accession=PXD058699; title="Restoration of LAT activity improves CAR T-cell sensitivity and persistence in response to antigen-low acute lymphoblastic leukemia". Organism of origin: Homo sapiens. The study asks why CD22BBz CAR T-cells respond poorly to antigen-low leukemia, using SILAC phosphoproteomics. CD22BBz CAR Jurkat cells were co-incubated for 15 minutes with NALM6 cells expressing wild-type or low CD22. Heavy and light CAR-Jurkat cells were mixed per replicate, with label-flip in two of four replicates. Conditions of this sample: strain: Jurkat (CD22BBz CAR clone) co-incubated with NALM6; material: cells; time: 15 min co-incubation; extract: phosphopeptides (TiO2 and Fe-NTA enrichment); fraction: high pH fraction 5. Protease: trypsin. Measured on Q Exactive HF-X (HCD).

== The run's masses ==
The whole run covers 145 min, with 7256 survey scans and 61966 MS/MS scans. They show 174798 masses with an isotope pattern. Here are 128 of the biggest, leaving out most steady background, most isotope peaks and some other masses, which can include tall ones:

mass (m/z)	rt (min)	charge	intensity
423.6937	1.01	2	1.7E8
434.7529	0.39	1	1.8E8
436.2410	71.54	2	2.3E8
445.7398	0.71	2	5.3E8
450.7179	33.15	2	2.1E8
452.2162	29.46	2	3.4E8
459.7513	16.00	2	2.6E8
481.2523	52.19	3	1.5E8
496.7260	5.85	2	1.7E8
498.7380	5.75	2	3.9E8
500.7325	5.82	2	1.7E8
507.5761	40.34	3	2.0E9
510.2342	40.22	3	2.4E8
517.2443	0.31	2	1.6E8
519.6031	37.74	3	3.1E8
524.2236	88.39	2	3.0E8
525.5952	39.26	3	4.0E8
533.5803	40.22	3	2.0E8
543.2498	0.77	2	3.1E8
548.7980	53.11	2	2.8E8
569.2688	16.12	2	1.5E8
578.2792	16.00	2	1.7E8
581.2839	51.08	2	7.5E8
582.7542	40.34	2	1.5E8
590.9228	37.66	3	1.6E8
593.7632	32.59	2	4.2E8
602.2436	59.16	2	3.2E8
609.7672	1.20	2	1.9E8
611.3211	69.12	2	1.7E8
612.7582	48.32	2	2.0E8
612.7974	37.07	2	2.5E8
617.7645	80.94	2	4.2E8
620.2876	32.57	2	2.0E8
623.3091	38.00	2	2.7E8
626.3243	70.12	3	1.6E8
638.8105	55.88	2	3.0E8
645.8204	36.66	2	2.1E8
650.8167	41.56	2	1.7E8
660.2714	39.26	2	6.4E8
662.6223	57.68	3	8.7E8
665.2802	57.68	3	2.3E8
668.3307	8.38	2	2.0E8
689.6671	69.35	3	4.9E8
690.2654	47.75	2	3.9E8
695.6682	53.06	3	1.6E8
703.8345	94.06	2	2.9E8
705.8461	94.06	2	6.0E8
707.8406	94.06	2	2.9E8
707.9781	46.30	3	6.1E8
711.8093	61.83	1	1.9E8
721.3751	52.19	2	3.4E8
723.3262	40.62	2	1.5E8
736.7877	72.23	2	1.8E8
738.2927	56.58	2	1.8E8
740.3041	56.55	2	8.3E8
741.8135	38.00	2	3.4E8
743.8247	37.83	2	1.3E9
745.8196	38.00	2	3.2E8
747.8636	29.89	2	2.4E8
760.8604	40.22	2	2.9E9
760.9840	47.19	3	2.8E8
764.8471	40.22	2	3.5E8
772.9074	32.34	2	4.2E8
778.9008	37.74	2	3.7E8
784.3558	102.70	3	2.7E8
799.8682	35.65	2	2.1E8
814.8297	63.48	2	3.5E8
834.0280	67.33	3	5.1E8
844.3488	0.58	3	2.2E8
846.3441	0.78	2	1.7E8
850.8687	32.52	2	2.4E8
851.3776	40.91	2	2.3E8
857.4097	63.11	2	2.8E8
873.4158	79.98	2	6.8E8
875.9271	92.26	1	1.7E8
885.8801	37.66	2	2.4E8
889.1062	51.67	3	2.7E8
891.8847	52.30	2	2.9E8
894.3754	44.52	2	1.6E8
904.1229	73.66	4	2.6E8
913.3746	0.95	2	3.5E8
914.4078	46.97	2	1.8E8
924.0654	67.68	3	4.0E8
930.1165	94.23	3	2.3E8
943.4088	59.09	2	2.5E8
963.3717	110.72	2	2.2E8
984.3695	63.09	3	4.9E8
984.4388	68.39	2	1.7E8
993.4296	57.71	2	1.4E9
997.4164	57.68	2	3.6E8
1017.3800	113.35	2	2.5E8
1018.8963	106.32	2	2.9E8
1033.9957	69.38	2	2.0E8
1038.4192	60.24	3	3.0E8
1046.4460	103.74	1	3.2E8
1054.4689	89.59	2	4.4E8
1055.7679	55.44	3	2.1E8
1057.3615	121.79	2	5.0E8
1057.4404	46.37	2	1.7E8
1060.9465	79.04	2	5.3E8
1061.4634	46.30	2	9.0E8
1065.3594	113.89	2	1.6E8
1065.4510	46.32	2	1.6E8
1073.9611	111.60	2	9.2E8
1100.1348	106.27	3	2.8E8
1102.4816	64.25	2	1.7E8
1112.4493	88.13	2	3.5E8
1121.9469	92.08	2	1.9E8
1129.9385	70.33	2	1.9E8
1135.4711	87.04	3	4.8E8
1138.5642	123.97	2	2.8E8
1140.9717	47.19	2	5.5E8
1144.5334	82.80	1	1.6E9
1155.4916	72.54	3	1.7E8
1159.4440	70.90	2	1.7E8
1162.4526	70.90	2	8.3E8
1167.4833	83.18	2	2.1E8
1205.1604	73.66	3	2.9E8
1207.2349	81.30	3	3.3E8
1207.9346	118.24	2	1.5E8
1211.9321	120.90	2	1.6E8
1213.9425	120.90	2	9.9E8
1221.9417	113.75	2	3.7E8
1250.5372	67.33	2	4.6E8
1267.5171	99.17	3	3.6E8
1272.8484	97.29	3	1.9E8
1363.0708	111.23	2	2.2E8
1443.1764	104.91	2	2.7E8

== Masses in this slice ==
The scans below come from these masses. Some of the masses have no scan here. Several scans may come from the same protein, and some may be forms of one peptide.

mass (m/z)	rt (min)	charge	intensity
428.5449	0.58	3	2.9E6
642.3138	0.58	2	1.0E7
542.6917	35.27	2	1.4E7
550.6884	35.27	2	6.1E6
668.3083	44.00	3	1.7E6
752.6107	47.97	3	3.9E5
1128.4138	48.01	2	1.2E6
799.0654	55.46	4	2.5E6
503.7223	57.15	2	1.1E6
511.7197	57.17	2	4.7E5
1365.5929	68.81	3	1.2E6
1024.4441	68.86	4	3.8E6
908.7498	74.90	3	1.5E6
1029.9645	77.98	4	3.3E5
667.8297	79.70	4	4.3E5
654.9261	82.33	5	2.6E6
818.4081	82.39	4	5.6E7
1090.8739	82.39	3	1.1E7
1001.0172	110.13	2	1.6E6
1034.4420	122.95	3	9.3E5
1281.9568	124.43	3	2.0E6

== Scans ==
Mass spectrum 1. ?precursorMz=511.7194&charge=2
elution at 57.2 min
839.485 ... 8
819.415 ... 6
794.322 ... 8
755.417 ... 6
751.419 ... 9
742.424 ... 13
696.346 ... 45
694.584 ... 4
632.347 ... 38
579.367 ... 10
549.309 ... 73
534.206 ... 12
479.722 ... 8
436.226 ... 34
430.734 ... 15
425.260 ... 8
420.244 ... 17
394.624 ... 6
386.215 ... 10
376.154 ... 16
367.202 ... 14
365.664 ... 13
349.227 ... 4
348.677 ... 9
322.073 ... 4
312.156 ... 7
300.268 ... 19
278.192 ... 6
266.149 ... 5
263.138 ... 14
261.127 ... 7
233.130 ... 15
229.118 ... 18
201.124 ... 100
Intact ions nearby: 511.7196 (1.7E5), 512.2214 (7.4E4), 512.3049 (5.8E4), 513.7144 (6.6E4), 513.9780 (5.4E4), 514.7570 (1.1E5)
Marked peaks: y3 367.202, y4 534.206, y6 794.322, b2 229.118, b3 376.154, y4-H3PO4 436.226, y5-H3PO4 549.309, y6-H3PO4 696.346, y6-H3PO4++ 348.677, b3-CH4SO 312.156, a2 201.124, precursor-CH4SO++ 479.722, int. LM[+15.9949]-CO 233.130, int. LM[+15.9949] 261.127
Candidate peptides:
1. DLM[+15.9949]LS[+79.9663]GER[+6.0201] 99%
Protein: Breast cancer type 1 susceptibility protein (BRCA1, P38398)

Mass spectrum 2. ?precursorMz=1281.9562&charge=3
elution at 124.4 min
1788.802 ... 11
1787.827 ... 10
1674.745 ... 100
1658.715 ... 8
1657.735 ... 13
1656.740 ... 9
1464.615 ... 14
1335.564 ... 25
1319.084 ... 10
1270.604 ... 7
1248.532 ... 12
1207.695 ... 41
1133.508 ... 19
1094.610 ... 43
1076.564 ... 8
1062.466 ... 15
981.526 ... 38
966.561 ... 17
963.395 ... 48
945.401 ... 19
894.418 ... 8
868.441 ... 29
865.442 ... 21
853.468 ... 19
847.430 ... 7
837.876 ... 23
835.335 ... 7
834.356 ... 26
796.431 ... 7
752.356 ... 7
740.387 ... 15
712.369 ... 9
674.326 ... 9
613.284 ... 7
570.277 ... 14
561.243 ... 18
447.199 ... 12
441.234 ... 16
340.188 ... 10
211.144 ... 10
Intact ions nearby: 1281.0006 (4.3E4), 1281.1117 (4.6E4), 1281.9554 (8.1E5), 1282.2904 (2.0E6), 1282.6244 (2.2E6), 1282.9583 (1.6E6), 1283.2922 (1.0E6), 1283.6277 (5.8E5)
Marked peaks: y3 447.199, y4 561.243, y5 674.326, y6 834.356, y7 963.395, y8 1062.466, y9 1133.508, y10 1248.532, y11 1335.564, y12 1464.615, y14 1674.745, y14++ 837.876, y15 1787.827, y15++ 894.418, y23++ 1319.084, b8 853.468, b9 966.561, b10 1094.610, b11 1207.695, y14-H2O 1656.740, int. IP 211.144, int. PLE 340.188, int. PTLE 441.234, int. PTLEE 570.277, int. PLESDA 613.284, y14-H2O isotope 1657.735
Candidate peptides:
1. IIPTLEEGLQLPS[+79.9663]PTATSQLPLESDAVEC[+57.0215]LNYQH 70%
2. IIPTLEEGLQLPSPTATS[+79.9663]QLPLESDAVEC[+57.0215]LNYQH 10%
3. IIPTLEEGLQLPSPT[+79.9663]ATSQLPLESDAVEC[+57.0215]LNYQH 10%
4. IIPTLEEGLQLPSPTAT[+79.9663]SQLPLESDAVEC[+57.0215]LNYQH 10%
The peaks do not settle the modification site.
Protein: Heterogeneous nuclear ribonucleoprotein K (HNRNPK, P61978)

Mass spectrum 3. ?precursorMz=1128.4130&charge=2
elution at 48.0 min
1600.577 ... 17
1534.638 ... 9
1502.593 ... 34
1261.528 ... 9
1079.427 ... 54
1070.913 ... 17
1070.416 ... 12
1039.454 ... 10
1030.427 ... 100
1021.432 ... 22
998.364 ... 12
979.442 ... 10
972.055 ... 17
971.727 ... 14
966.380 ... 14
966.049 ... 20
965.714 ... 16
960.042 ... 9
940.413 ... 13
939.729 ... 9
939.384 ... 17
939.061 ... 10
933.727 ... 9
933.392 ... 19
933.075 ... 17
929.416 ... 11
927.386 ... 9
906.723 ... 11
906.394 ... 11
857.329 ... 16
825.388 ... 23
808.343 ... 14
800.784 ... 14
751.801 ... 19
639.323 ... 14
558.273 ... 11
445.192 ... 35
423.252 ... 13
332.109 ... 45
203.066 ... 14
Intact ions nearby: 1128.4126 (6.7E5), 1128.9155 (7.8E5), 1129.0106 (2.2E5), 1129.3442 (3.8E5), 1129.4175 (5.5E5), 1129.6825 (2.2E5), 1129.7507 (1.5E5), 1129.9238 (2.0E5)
Marked peaks: y4 423.252, y6 639.323, y8 825.388, y9 940.413, b2 203.066, b3 332.109, b4 445.192, b5 558.273, y12-H3PO4 1261.528, y15-H3PO4 1600.577, y15-H3PO4++ 800.784, y16-H3PO4++ 857.329, precursor-H3PO4++ 1079.427
Candidate peptides:
1. SDELLGS[+79.9663]DDS[+79.9663]HDGESESNAK[+4.0251] 90%
Protein: Breast cancer type 1 susceptibility protein (BRCA1, P38398)

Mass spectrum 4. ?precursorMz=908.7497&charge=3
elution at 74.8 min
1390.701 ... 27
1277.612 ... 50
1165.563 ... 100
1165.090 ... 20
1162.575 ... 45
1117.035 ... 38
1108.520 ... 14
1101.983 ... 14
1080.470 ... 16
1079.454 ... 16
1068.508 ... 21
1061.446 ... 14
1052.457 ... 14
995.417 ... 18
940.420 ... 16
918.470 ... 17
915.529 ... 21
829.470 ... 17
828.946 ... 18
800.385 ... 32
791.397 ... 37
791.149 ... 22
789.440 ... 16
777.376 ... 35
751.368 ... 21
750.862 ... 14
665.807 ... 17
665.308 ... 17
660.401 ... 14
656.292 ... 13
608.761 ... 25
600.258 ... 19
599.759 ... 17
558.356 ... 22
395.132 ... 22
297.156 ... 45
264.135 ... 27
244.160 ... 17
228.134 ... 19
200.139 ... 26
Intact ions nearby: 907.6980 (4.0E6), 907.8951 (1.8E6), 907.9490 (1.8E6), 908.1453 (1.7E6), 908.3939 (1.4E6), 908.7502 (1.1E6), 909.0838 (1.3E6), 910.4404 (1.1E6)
Marked peaks: y8 915.529, y10 1162.575, y11 1277.612, y12 1390.701, y18++ 1068.508, y19++ 1117.035, y20++ 1165.563, y20+++ 777.376, b2 228.134, b3 395.132, y13-NH3++ 751.368, b3-H3PO4 297.156, b9-H3PO4 995.417, b10-H3PO4 1108.520, a2 200.139
Candidate peptides:
1. NLS[+79.9663]PPNC[+57.0215]TELQIDSC[+57.0215]SSSEEIK[+4.0251]K[+4.0251] 90%
Protein: Breast cancer type 1 susceptibility protein (BRCA1, P38398)

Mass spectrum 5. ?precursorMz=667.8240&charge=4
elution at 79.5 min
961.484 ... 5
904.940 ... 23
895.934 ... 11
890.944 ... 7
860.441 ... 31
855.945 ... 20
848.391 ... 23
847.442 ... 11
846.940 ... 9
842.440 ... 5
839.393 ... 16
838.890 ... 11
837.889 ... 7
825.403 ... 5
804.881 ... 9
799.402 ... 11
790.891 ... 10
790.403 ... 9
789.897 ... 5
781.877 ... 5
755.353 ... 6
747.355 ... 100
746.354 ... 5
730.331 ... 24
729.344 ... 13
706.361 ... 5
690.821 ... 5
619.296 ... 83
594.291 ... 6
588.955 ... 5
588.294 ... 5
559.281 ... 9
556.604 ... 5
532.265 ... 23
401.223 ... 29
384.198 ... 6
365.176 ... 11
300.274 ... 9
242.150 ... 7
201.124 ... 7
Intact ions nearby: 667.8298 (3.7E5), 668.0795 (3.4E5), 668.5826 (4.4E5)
Marked peaks: y3 401.223, y4 532.265, y5 619.296, y6 747.355, y7 860.441, b11++ 690.821, b12++ 755.353, b13++ 804.881, b14++ 848.391, b15++ 904.940, b16++ 961.484, y3-NH3 384.198, y6-H2O 729.344, y6-NH3 730.331, y6-H2O++ 365.176, y7-H2O 842.440, b5-H3PO4 559.281, b12-H3PO4++ 706.361, b14-H3PO4++ 799.402, b14-H2O++ 839.393, b15-H3PO4++ 855.945, b15-H2O++ 895.934, int. SI 201.124, int. IQ 242.150
Candidate peptides:
1. K[+4.0251]ENNS[+79.9663]PEHLK[+4.0251]DEVSIIQSMGYR[+6.0201] 90%
Protein: Breast cancer type 1 susceptibility protein (BRCA1, P38398)

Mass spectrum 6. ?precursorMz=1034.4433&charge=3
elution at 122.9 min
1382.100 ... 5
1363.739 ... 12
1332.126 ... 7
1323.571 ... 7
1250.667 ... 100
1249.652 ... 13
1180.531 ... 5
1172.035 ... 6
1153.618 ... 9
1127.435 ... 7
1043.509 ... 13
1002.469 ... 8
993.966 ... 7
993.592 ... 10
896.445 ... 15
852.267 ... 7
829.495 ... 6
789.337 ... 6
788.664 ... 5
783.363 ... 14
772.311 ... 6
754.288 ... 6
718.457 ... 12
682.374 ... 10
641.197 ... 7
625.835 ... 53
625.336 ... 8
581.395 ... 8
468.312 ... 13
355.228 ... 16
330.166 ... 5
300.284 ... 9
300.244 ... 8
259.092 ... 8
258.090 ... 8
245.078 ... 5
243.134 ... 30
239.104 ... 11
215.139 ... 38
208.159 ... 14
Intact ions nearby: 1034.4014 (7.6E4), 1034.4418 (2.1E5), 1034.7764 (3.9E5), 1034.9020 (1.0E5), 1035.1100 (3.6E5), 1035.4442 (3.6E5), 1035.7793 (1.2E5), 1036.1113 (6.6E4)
Marked peaks: y2 208.159, y3 355.228, y4 468.312, y5 581.395, y6 718.457, y8 993.592, y9 1153.618, y10 1250.667, y10++ 625.835, y11 1363.739, y11++ 682.374, b2 243.134, b3 330.166, b7 789.337, y7-NH3 829.495, b7-NH3 772.311, a2 215.139, int. ED 245.078, int. PC[+57.0215] 258.090, int. EE 259.092, int. PC[+57.0215]FQHL 783.363
Candidate peptides:
1. LESSEENLS[+79.9663]S[+79.9663]EDEELPC[+57.0215]FQHLLFGK[+4.0251] 35%
2. LESS[+79.9663]EENLS[+79.9663]SEDEELPC[+57.0215]FQHLLFGK[+4.0251] 30%
3. LESS[+79.9663]EENLSS[+79.9663]EDEELPC[+57.0215]FQHLLFGK[+4.0251] 25%
The peaks do not settle the modification site.
Protein: Breast cancer type 1 susceptibility protein (BRCA1, P38398)

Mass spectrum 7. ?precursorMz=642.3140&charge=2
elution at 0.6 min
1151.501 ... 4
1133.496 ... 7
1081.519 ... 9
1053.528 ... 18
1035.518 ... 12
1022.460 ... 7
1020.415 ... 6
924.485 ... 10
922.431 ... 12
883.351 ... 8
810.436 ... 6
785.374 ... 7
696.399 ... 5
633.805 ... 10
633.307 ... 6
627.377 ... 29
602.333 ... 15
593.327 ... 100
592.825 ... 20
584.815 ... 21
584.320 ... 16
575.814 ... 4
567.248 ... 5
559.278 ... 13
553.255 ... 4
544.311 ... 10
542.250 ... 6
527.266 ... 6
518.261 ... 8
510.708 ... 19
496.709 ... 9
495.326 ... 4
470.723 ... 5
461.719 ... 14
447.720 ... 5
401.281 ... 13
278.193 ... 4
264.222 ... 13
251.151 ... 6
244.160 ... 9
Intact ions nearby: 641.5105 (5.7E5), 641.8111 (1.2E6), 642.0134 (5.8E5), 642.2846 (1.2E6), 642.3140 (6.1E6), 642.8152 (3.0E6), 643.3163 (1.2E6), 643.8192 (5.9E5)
Marked peaks: y2 264.222, y3 401.281, y5 627.377, y8 1022.460, y9 1151.501, b7 883.351, b8 1020.415, b8++ 510.708, b9 1133.496, b9++ 567.248, y6-H3PO4 696.399, y7-H3PO4 810.436, y8-H3PO4 924.485, y9-H3PO4 1053.528, y9-H3PO4++ 527.266, b2-H2O 244.160, b5-H3PO4 559.278, b7-H3PO4 785.374, b8-H3PO4 922.431, b8-H3PO4++ 461.719, b9-H3PO4 1035.518, b9-H3PO4++ 518.261, precursor-H3PO4++ 593.327, precursor-H2O++ 633.307, precursor-NH3++ 633.805, int. HL 251.151
Candidate peptides:
1. K[+4.0251]ENNS[+79.9663]PEHLK[+4.0251] 99%
Protein: Breast cancer type 1 susceptibility protein (BRCA1, P38398)

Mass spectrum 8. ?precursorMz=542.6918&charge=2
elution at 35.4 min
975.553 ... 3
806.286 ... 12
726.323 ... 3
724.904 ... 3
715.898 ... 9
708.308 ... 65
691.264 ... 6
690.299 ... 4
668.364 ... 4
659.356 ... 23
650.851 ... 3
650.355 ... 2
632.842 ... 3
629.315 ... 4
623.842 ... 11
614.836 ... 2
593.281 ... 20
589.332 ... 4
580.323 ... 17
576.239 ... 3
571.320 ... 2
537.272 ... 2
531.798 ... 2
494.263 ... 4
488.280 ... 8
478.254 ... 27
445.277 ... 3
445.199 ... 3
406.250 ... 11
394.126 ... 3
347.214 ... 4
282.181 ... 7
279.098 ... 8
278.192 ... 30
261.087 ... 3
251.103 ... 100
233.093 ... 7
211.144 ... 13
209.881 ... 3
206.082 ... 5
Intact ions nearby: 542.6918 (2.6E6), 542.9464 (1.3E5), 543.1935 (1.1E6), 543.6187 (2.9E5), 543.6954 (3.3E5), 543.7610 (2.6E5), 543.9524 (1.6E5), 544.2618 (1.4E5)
Marked peaks: y2 278.192, y4 576.239, y5 691.264, y6 806.286, b2 279.098, b3 394.126, y3-H3PO4 347.214, y4-H3PO4 478.254, y5-H3PO4 593.281, y6-H3PO4 708.308, b2-H2O 261.087, a2 251.103
Candidate peptides:
1. DYDDMS[+79.9663]PR[+6.0201] 99%
Protein: Heterogeneous nuclear ribonucleoprotein K (HNRNPK, P61978)

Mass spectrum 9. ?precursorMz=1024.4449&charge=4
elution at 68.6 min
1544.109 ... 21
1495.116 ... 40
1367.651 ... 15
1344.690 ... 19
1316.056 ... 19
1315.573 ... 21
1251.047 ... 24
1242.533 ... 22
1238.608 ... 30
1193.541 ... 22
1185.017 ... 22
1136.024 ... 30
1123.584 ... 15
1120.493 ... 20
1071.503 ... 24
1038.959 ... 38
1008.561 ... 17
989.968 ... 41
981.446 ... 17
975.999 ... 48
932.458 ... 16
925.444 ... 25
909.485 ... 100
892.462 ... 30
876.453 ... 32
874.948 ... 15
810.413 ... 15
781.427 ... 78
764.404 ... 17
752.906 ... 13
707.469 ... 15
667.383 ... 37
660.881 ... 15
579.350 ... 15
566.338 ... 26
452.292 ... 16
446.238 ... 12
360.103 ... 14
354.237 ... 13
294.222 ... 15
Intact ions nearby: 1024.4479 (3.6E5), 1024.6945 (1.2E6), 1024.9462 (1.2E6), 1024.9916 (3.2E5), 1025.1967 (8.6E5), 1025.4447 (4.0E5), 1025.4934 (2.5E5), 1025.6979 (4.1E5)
Marked peaks: y2 294.222, y4 452.292, y5 566.338, y6 667.383, y7 781.427, y8 909.485, y9 1008.561, y10 1123.584, y11 1238.608, y12 1367.651, b6 707.469, b6++ 354.237, b10++ 579.350, b11++ 660.881, b16++ 981.446, b17++ 1038.959, b18++ 1120.493, b19++ 1185.017, b20++ 1242.533, b25++ 1544.109, y7-NH3 764.404, y8-NH3 892.462, y8-H2O++ 446.238, b13-H3PO4++ 752.906, b14-H3PO4++ 810.413, b15-H3PO4++ 874.948, b16-H3PO4++ 932.458, b17-H3PO4++ 989.968, b18-H3PO4++ 1071.503, b19-H3PO4++ 1136.024, b20-H3PO4++ 1193.541, b21-H3PO4++ 1251.047, b22-H3PO4++ 1315.573, b25-H3PO4++ 1495.116, int. DDE 360.103
Candidate peptides:
1. SR[+6.0201]VPVR[+6.0201]PPQQYS[+79.9663]DDEDDYEDDEEDDVQNTNSALR[+6.0201] 99%
Protein: Ubiquitin carboxyl-terminal hydrolase BAP1 (BAP1, Q92560)

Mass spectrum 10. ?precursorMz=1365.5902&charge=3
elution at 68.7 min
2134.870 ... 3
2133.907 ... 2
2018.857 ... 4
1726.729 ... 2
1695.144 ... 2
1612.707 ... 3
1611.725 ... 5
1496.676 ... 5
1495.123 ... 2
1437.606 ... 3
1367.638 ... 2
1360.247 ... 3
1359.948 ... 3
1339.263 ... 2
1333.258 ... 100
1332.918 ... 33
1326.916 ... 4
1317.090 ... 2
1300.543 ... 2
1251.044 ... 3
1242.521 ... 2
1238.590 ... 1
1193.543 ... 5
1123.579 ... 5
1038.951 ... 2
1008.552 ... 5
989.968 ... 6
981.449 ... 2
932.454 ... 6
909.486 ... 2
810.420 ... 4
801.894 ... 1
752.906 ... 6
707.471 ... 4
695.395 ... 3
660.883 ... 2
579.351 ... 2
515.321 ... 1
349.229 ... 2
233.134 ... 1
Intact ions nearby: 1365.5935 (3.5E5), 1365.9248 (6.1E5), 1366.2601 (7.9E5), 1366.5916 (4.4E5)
The same neutral mass as scan 9, at another charge and at about the same time. Recurring here: that scan's b16++, b17++, b20++, y8, y9, y10, y11 and y12.
Marked peaks: y8 909.486, y9 1008.552, y10 1123.579, y11 1238.590, y12 1367.638, y13 1496.676, y14 1611.725, y15 1726.729, y17 2018.857, y18 2133.907, b3 349.229, b6 707.471, b9++ 515.321, b10++ 579.351, b11++ 660.883, b13++ 801.894, b16++ 981.449, b17++ 1038.951, b20++ 1242.521, b2-NH3 233.134, b12-H3PO4++ 695.395, b13-H3PO4++ 752.906, b14-H3PO4++ 810.420, b16-H3PO4++ 932.454, b17-H3PO4++ 989.968, b20-H3PO4++ 1193.543, b21-H3PO4++ 1251.044, b24-H3PO4++ 1437.606, b25-H3PO4++ 1495.123, precursor-H3PO4+++ 1332.918, precursor-H3PO4+++ isotope 1333.258
Candidate peptides:
1. SR[+6.0201]VPVR[+6.0201]PPQQYS[+79.9663]DDEDDYEDDEEDDVQNTNSALR[+6.0201] 99%
Protein: Ubiquitin carboxyl-terminal hydrolase BAP1 (BAP1, Q92560)

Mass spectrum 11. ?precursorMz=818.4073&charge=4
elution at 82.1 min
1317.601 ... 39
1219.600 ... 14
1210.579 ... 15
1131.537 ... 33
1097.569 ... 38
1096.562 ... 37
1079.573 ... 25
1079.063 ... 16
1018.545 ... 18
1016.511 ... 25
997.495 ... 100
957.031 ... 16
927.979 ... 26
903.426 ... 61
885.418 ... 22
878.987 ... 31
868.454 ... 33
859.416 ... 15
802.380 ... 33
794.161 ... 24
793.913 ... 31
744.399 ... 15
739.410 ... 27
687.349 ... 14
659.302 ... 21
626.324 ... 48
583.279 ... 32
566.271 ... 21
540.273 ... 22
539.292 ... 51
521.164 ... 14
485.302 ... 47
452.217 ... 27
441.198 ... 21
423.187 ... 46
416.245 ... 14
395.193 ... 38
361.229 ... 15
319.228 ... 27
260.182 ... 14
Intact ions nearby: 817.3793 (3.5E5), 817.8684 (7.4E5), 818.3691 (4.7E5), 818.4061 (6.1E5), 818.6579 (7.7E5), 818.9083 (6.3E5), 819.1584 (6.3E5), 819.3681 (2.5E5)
Marked peaks: y3 319.228, y5 583.279, y17++ 927.979, b2 260.182, b3 361.229, b6 687.349, b7 802.380, b8 903.426, b8++ 452.217, b9 1016.511, b10 1131.537, b10++ 566.271, b12 1317.601, b12++ 659.302, b23++ 1219.600, y5-H3PO4 485.302, y14-H3PO4++ 744.399, y17-H3PO4++ 878.987, y19-H3PO4++ 957.031, y21-H3PO4++ 1079.063, b8-H2O 885.418, precursor-H3PO4++++ 793.913, precursor-H3PO4++++ isotope 794.161, y21-H3PO4++ isotope 1079.573
Candidate peptides:
1. R[+6.0201]PTPNDDTLDEGVGLVHSNIATEHIPS[+79.9663]PAK[+4.0251] 90%
Protein: Hydroxymethylglutaryl-CoA synthase, cytoplasmic (HMGCS1, Q01581)

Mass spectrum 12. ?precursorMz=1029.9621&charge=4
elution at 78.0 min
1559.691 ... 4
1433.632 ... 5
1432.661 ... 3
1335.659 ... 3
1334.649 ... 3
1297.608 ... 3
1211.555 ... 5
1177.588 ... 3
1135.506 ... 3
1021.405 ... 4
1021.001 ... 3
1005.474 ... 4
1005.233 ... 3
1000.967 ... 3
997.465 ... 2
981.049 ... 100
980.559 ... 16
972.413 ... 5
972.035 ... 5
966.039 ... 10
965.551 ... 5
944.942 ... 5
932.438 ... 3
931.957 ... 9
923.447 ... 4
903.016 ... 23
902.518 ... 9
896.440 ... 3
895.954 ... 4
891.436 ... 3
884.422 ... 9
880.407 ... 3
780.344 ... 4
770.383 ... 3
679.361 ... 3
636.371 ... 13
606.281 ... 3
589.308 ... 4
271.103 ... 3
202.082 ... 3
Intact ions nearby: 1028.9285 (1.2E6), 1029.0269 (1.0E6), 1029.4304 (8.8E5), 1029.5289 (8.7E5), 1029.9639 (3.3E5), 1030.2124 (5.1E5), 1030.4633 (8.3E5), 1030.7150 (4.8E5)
Marked peaks: y6 679.361, y8 891.436, y17++ 944.942, b7 770.383, b8 884.422, b12 1297.608, b18++ 972.413, y17-H3PO4++ 895.954, y21-H2O++ 1135.506, y29-H2O++ 1559.691, precursor-H3PO4++++ 1005.474
Candidate peptides:
1. AFHSLDVNPTSQQDDSSNGLDPQEAGSR[+6.0201]VS[+79.9663]PDLGNDEK[+4.0251] 50%
2. AFHSLDVNPTSQQDDSSNGLDPQEAGS[+79.9663]R[+6.0201]VSPDLGNDEK[+4.0251] 10%
The peaks do not settle the modification site.
Protein: Isoform 3 of Formin-1 (FMN1, Q68DA7-3), if the peptide is right

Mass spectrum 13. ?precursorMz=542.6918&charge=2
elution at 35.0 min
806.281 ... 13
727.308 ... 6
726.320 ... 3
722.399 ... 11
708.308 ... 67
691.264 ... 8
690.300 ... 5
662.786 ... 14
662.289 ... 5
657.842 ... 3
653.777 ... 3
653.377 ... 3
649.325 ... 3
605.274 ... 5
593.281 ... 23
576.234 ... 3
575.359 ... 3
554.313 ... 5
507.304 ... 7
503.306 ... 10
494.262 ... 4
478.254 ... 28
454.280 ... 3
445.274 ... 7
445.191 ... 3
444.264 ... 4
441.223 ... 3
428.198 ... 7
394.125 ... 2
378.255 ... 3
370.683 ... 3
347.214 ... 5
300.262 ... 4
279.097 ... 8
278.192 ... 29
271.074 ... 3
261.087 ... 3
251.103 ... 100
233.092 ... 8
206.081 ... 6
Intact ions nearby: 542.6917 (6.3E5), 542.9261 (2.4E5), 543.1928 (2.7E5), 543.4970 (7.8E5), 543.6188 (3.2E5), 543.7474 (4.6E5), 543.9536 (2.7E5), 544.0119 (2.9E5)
Same precursor as scan 8 and at about the same time. Recurring here: scan 8's b2, b3, y2, y4, y5 and y6.
Marked peaks: y2 278.192, y3 445.191, y4 576.234, y5 691.264, y6 806.281, b2 279.097, b3 394.125, y3-H3PO4 347.214, y4-H3PO4 478.254, y5-H3PO4 593.281, y6-H3PO4 708.308, b2-H2O 261.087, a2 251.103
Candidate peptides:
1. DYDDMS[+79.9663]PR[+6.0201] 99%
Protein: Heterogeneous nuclear ribonucleoprotein K (HNRNPK, P61978)

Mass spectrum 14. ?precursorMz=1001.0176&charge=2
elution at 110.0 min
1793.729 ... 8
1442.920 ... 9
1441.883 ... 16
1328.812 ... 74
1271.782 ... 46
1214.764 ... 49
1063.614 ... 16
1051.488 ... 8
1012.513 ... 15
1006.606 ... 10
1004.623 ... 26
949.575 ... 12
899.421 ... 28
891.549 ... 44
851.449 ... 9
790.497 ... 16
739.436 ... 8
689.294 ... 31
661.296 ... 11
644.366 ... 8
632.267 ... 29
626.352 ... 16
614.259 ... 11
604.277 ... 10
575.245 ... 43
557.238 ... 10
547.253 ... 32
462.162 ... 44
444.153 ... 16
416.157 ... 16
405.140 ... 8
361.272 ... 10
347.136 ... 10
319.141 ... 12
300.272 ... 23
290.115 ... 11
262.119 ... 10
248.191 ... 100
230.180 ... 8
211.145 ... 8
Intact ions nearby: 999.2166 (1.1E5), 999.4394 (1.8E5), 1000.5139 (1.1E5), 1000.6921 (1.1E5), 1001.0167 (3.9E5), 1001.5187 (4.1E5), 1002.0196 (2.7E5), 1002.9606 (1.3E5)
Marked peaks: y2 248.191, y3 361.272, y7 790.497, y8 891.549, y9 1004.623, y11 1214.764, y12 1271.782, y13 1328.812, y14 1441.883, y2-H2O 230.180, b3-H3PO4 290.115, b4-H3PO4 347.136, b5-H3PO4 462.162, b6-H3PO4 575.245, b7-H3PO4 632.267, b8-H3PO4 689.294, b10-H3PO4 899.421, b11-H3PO4 1012.513, int. PI 211.145
Candidate peptides:
1. GS[+79.9663]YGDLGGPIITTQVTIPK[+4.0251] 99%
Protein: Heterogeneous nuclear ribonucleoprotein K (HNRNPK, P61978)

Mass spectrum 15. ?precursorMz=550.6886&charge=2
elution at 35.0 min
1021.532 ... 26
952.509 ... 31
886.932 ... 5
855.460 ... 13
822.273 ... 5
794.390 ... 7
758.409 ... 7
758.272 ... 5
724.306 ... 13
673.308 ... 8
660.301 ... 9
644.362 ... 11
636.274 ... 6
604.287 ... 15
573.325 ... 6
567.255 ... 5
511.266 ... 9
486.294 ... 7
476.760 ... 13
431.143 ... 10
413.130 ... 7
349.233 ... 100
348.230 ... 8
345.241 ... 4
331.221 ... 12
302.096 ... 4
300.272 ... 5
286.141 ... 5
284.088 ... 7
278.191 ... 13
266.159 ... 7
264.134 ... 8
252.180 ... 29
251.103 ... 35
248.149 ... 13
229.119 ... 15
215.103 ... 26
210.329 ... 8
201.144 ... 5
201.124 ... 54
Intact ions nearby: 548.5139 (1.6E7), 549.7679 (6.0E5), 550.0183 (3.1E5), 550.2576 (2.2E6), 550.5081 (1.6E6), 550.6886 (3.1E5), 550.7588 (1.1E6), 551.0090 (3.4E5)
Marked peaks: y2 278.191, y6 822.273, y6-H3PO4 724.306, a2 251.103
Candidate peptides:
1. DYDDM[+15.9949]S[+79.9663]PR[+6.0201] 50%
Protein: Heterogeneous nuclear ribonucleoprotein K (HNRNPK, P61978), if the peptide is right

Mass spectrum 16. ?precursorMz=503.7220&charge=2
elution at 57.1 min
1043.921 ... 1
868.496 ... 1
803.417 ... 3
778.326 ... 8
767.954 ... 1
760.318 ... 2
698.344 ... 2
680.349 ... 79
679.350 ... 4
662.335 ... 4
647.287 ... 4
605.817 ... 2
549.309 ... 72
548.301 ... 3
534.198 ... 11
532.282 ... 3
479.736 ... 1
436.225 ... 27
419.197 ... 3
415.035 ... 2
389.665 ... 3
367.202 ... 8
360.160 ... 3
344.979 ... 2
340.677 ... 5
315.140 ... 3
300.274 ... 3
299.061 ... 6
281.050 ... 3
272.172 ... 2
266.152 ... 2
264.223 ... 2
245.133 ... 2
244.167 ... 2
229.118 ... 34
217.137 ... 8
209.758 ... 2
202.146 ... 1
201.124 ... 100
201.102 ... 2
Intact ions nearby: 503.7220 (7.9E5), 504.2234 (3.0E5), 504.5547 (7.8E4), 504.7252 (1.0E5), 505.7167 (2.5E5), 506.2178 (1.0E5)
Against scan 1, the neutral mass is about 15.99 Da lighter. Recurring here: that scan's b2, y3 and y4. Moved by the same mass: that scan's b3 to 360.160, y6 to 778.326.
Marked peaks: y3 367.202, y4 534.198, y5 647.287, y6 778.326, y6++ 389.665, b2 229.118, b3 360.160, y4-H3PO4 436.225, y5-H3PO4 549.309, y5-H2O++ 315.140, y6-H3PO4 680.349, y6-H2O 760.318, y6-H3PO4++ 340.677, a2 201.124, int. LM-CO 217.137, int. LM 245.133
Candidate peptides:
1. DLMLS[+79.9663]GER[+6.0201] 99%
Protein: Breast cancer type 1 susceptibility protein (BRCA1, P38398)

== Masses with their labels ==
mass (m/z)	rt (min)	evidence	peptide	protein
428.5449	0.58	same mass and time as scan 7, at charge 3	K[+4.0251]ENNS[+79.9663]PEHLK[+4.0251]	BRCA1
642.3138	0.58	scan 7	K[+4.0251]ENNS[+79.9663]PEHLK[+4.0251]	BRCA1
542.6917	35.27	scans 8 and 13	DYDDMS[+79.9663]PR[+6.0201]	HNRNPK
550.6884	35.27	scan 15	DYDDM[+15.9949]S[+79.9663]PR[+6.0201] (uncertain)	HNRNPK, if the peptide is right
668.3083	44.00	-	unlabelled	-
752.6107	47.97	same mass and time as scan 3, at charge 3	SDELLGS[+79.9663]DDS[+79.9663]HDGESESNAK[+4.0251]	BRCA1
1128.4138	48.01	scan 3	SDELLGS[+79.9663]DDS[+79.9663]HDGESESNAK[+4.0251]	BRCA1
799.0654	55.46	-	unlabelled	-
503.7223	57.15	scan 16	DLMLS[+79.9663]GER[+6.0201]	BRCA1
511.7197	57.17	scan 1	DLM[+15.9949]LS[+79.9663]GER[+6.0201]	BRCA1
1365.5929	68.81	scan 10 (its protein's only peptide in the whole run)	SR[+6.0201]VPVR[+6.0201]PPQQYS[+79.9663]DDEDDYEDDEEDDVQNTNSALR[+6.0201]	BAP1 (rests on one peptide)
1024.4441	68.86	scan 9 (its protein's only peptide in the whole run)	SR[+6.0201]VPVR[+6.0201]PPQQYS[+79.9663]DDEDDYEDDEEDDVQNTNSALR[+6.0201]	BAP1 (rests on one peptide)
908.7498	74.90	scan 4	NLS[+79.9663]PPNC[+57.0215]TELQIDSC[+57.0215]SSSEEIK[+4.0251]K[+4.0251]	BRCA1
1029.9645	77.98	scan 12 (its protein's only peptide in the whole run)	AFHSLDVNPTSQQDDSSNGLDPQEAGSR[+6.0201]VS[+79.9663]PDLGNDEK[+4.0251] (uncertain)	FMN1, if the peptide is right (rests on one peptide)
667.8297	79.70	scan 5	K[+4.0251]ENNS[+79.9663]PEHLK[+4.0251]DEVSIIQSMGYR[+6.0201]	BRCA1
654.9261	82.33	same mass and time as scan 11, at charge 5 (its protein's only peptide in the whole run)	R[+6.0201]PTPNDDTLDEGVGLVHSNIATEHIPS[+79.9663]PAK[+4.0251]	HMGCS1 (rests on one peptide)
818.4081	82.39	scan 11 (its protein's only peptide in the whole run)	R[+6.0201]PTPNDDTLDEGVGLVHSNIATEHIPS[+79.9663]PAK[+4.0251]	HMGCS1 (rests on one peptide)
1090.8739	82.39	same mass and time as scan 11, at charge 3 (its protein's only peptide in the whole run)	R[+6.0201]PTPNDDTLDEGVGLVHSNIATEHIPS[+79.9663]PAK[+4.0251]	HMGCS1 (rests on one peptide)
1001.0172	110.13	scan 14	GS[+79.9663]YGDLGGPIITTQVTIPK[+4.0251]	HNRNPK
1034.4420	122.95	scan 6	LESSEENLS[+79.9663]S[+79.9663]EDEELPC[+57.0215]FQHLLFGK[+4.0251] (site uncertain)	BRCA1
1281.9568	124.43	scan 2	IIPTLEEGLQLPS[+79.9663]PTATSQLPLESDAVEC[+57.0215]LNYQH (site uncertain)	HNRNPK

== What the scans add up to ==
- Scans 1, 3, 4, 5, 6, 7 and 16: 6 peptides of Breast cancer type 1 susceptibility protein (BRCA1, P38398). These scans cover residues 110-131, 389-408, 630-652, 749-756 and 1209-1233 of its 1863 residues.
- Scans 2, 8, 13 and 14: 3 peptides of Heterogeneous nuclear ribonucleoprotein K (HNRNPK, P61978). These scans cover residues 104-137, 279-286 and 378-396 of its 463 residues. Scan 15 may belong here too.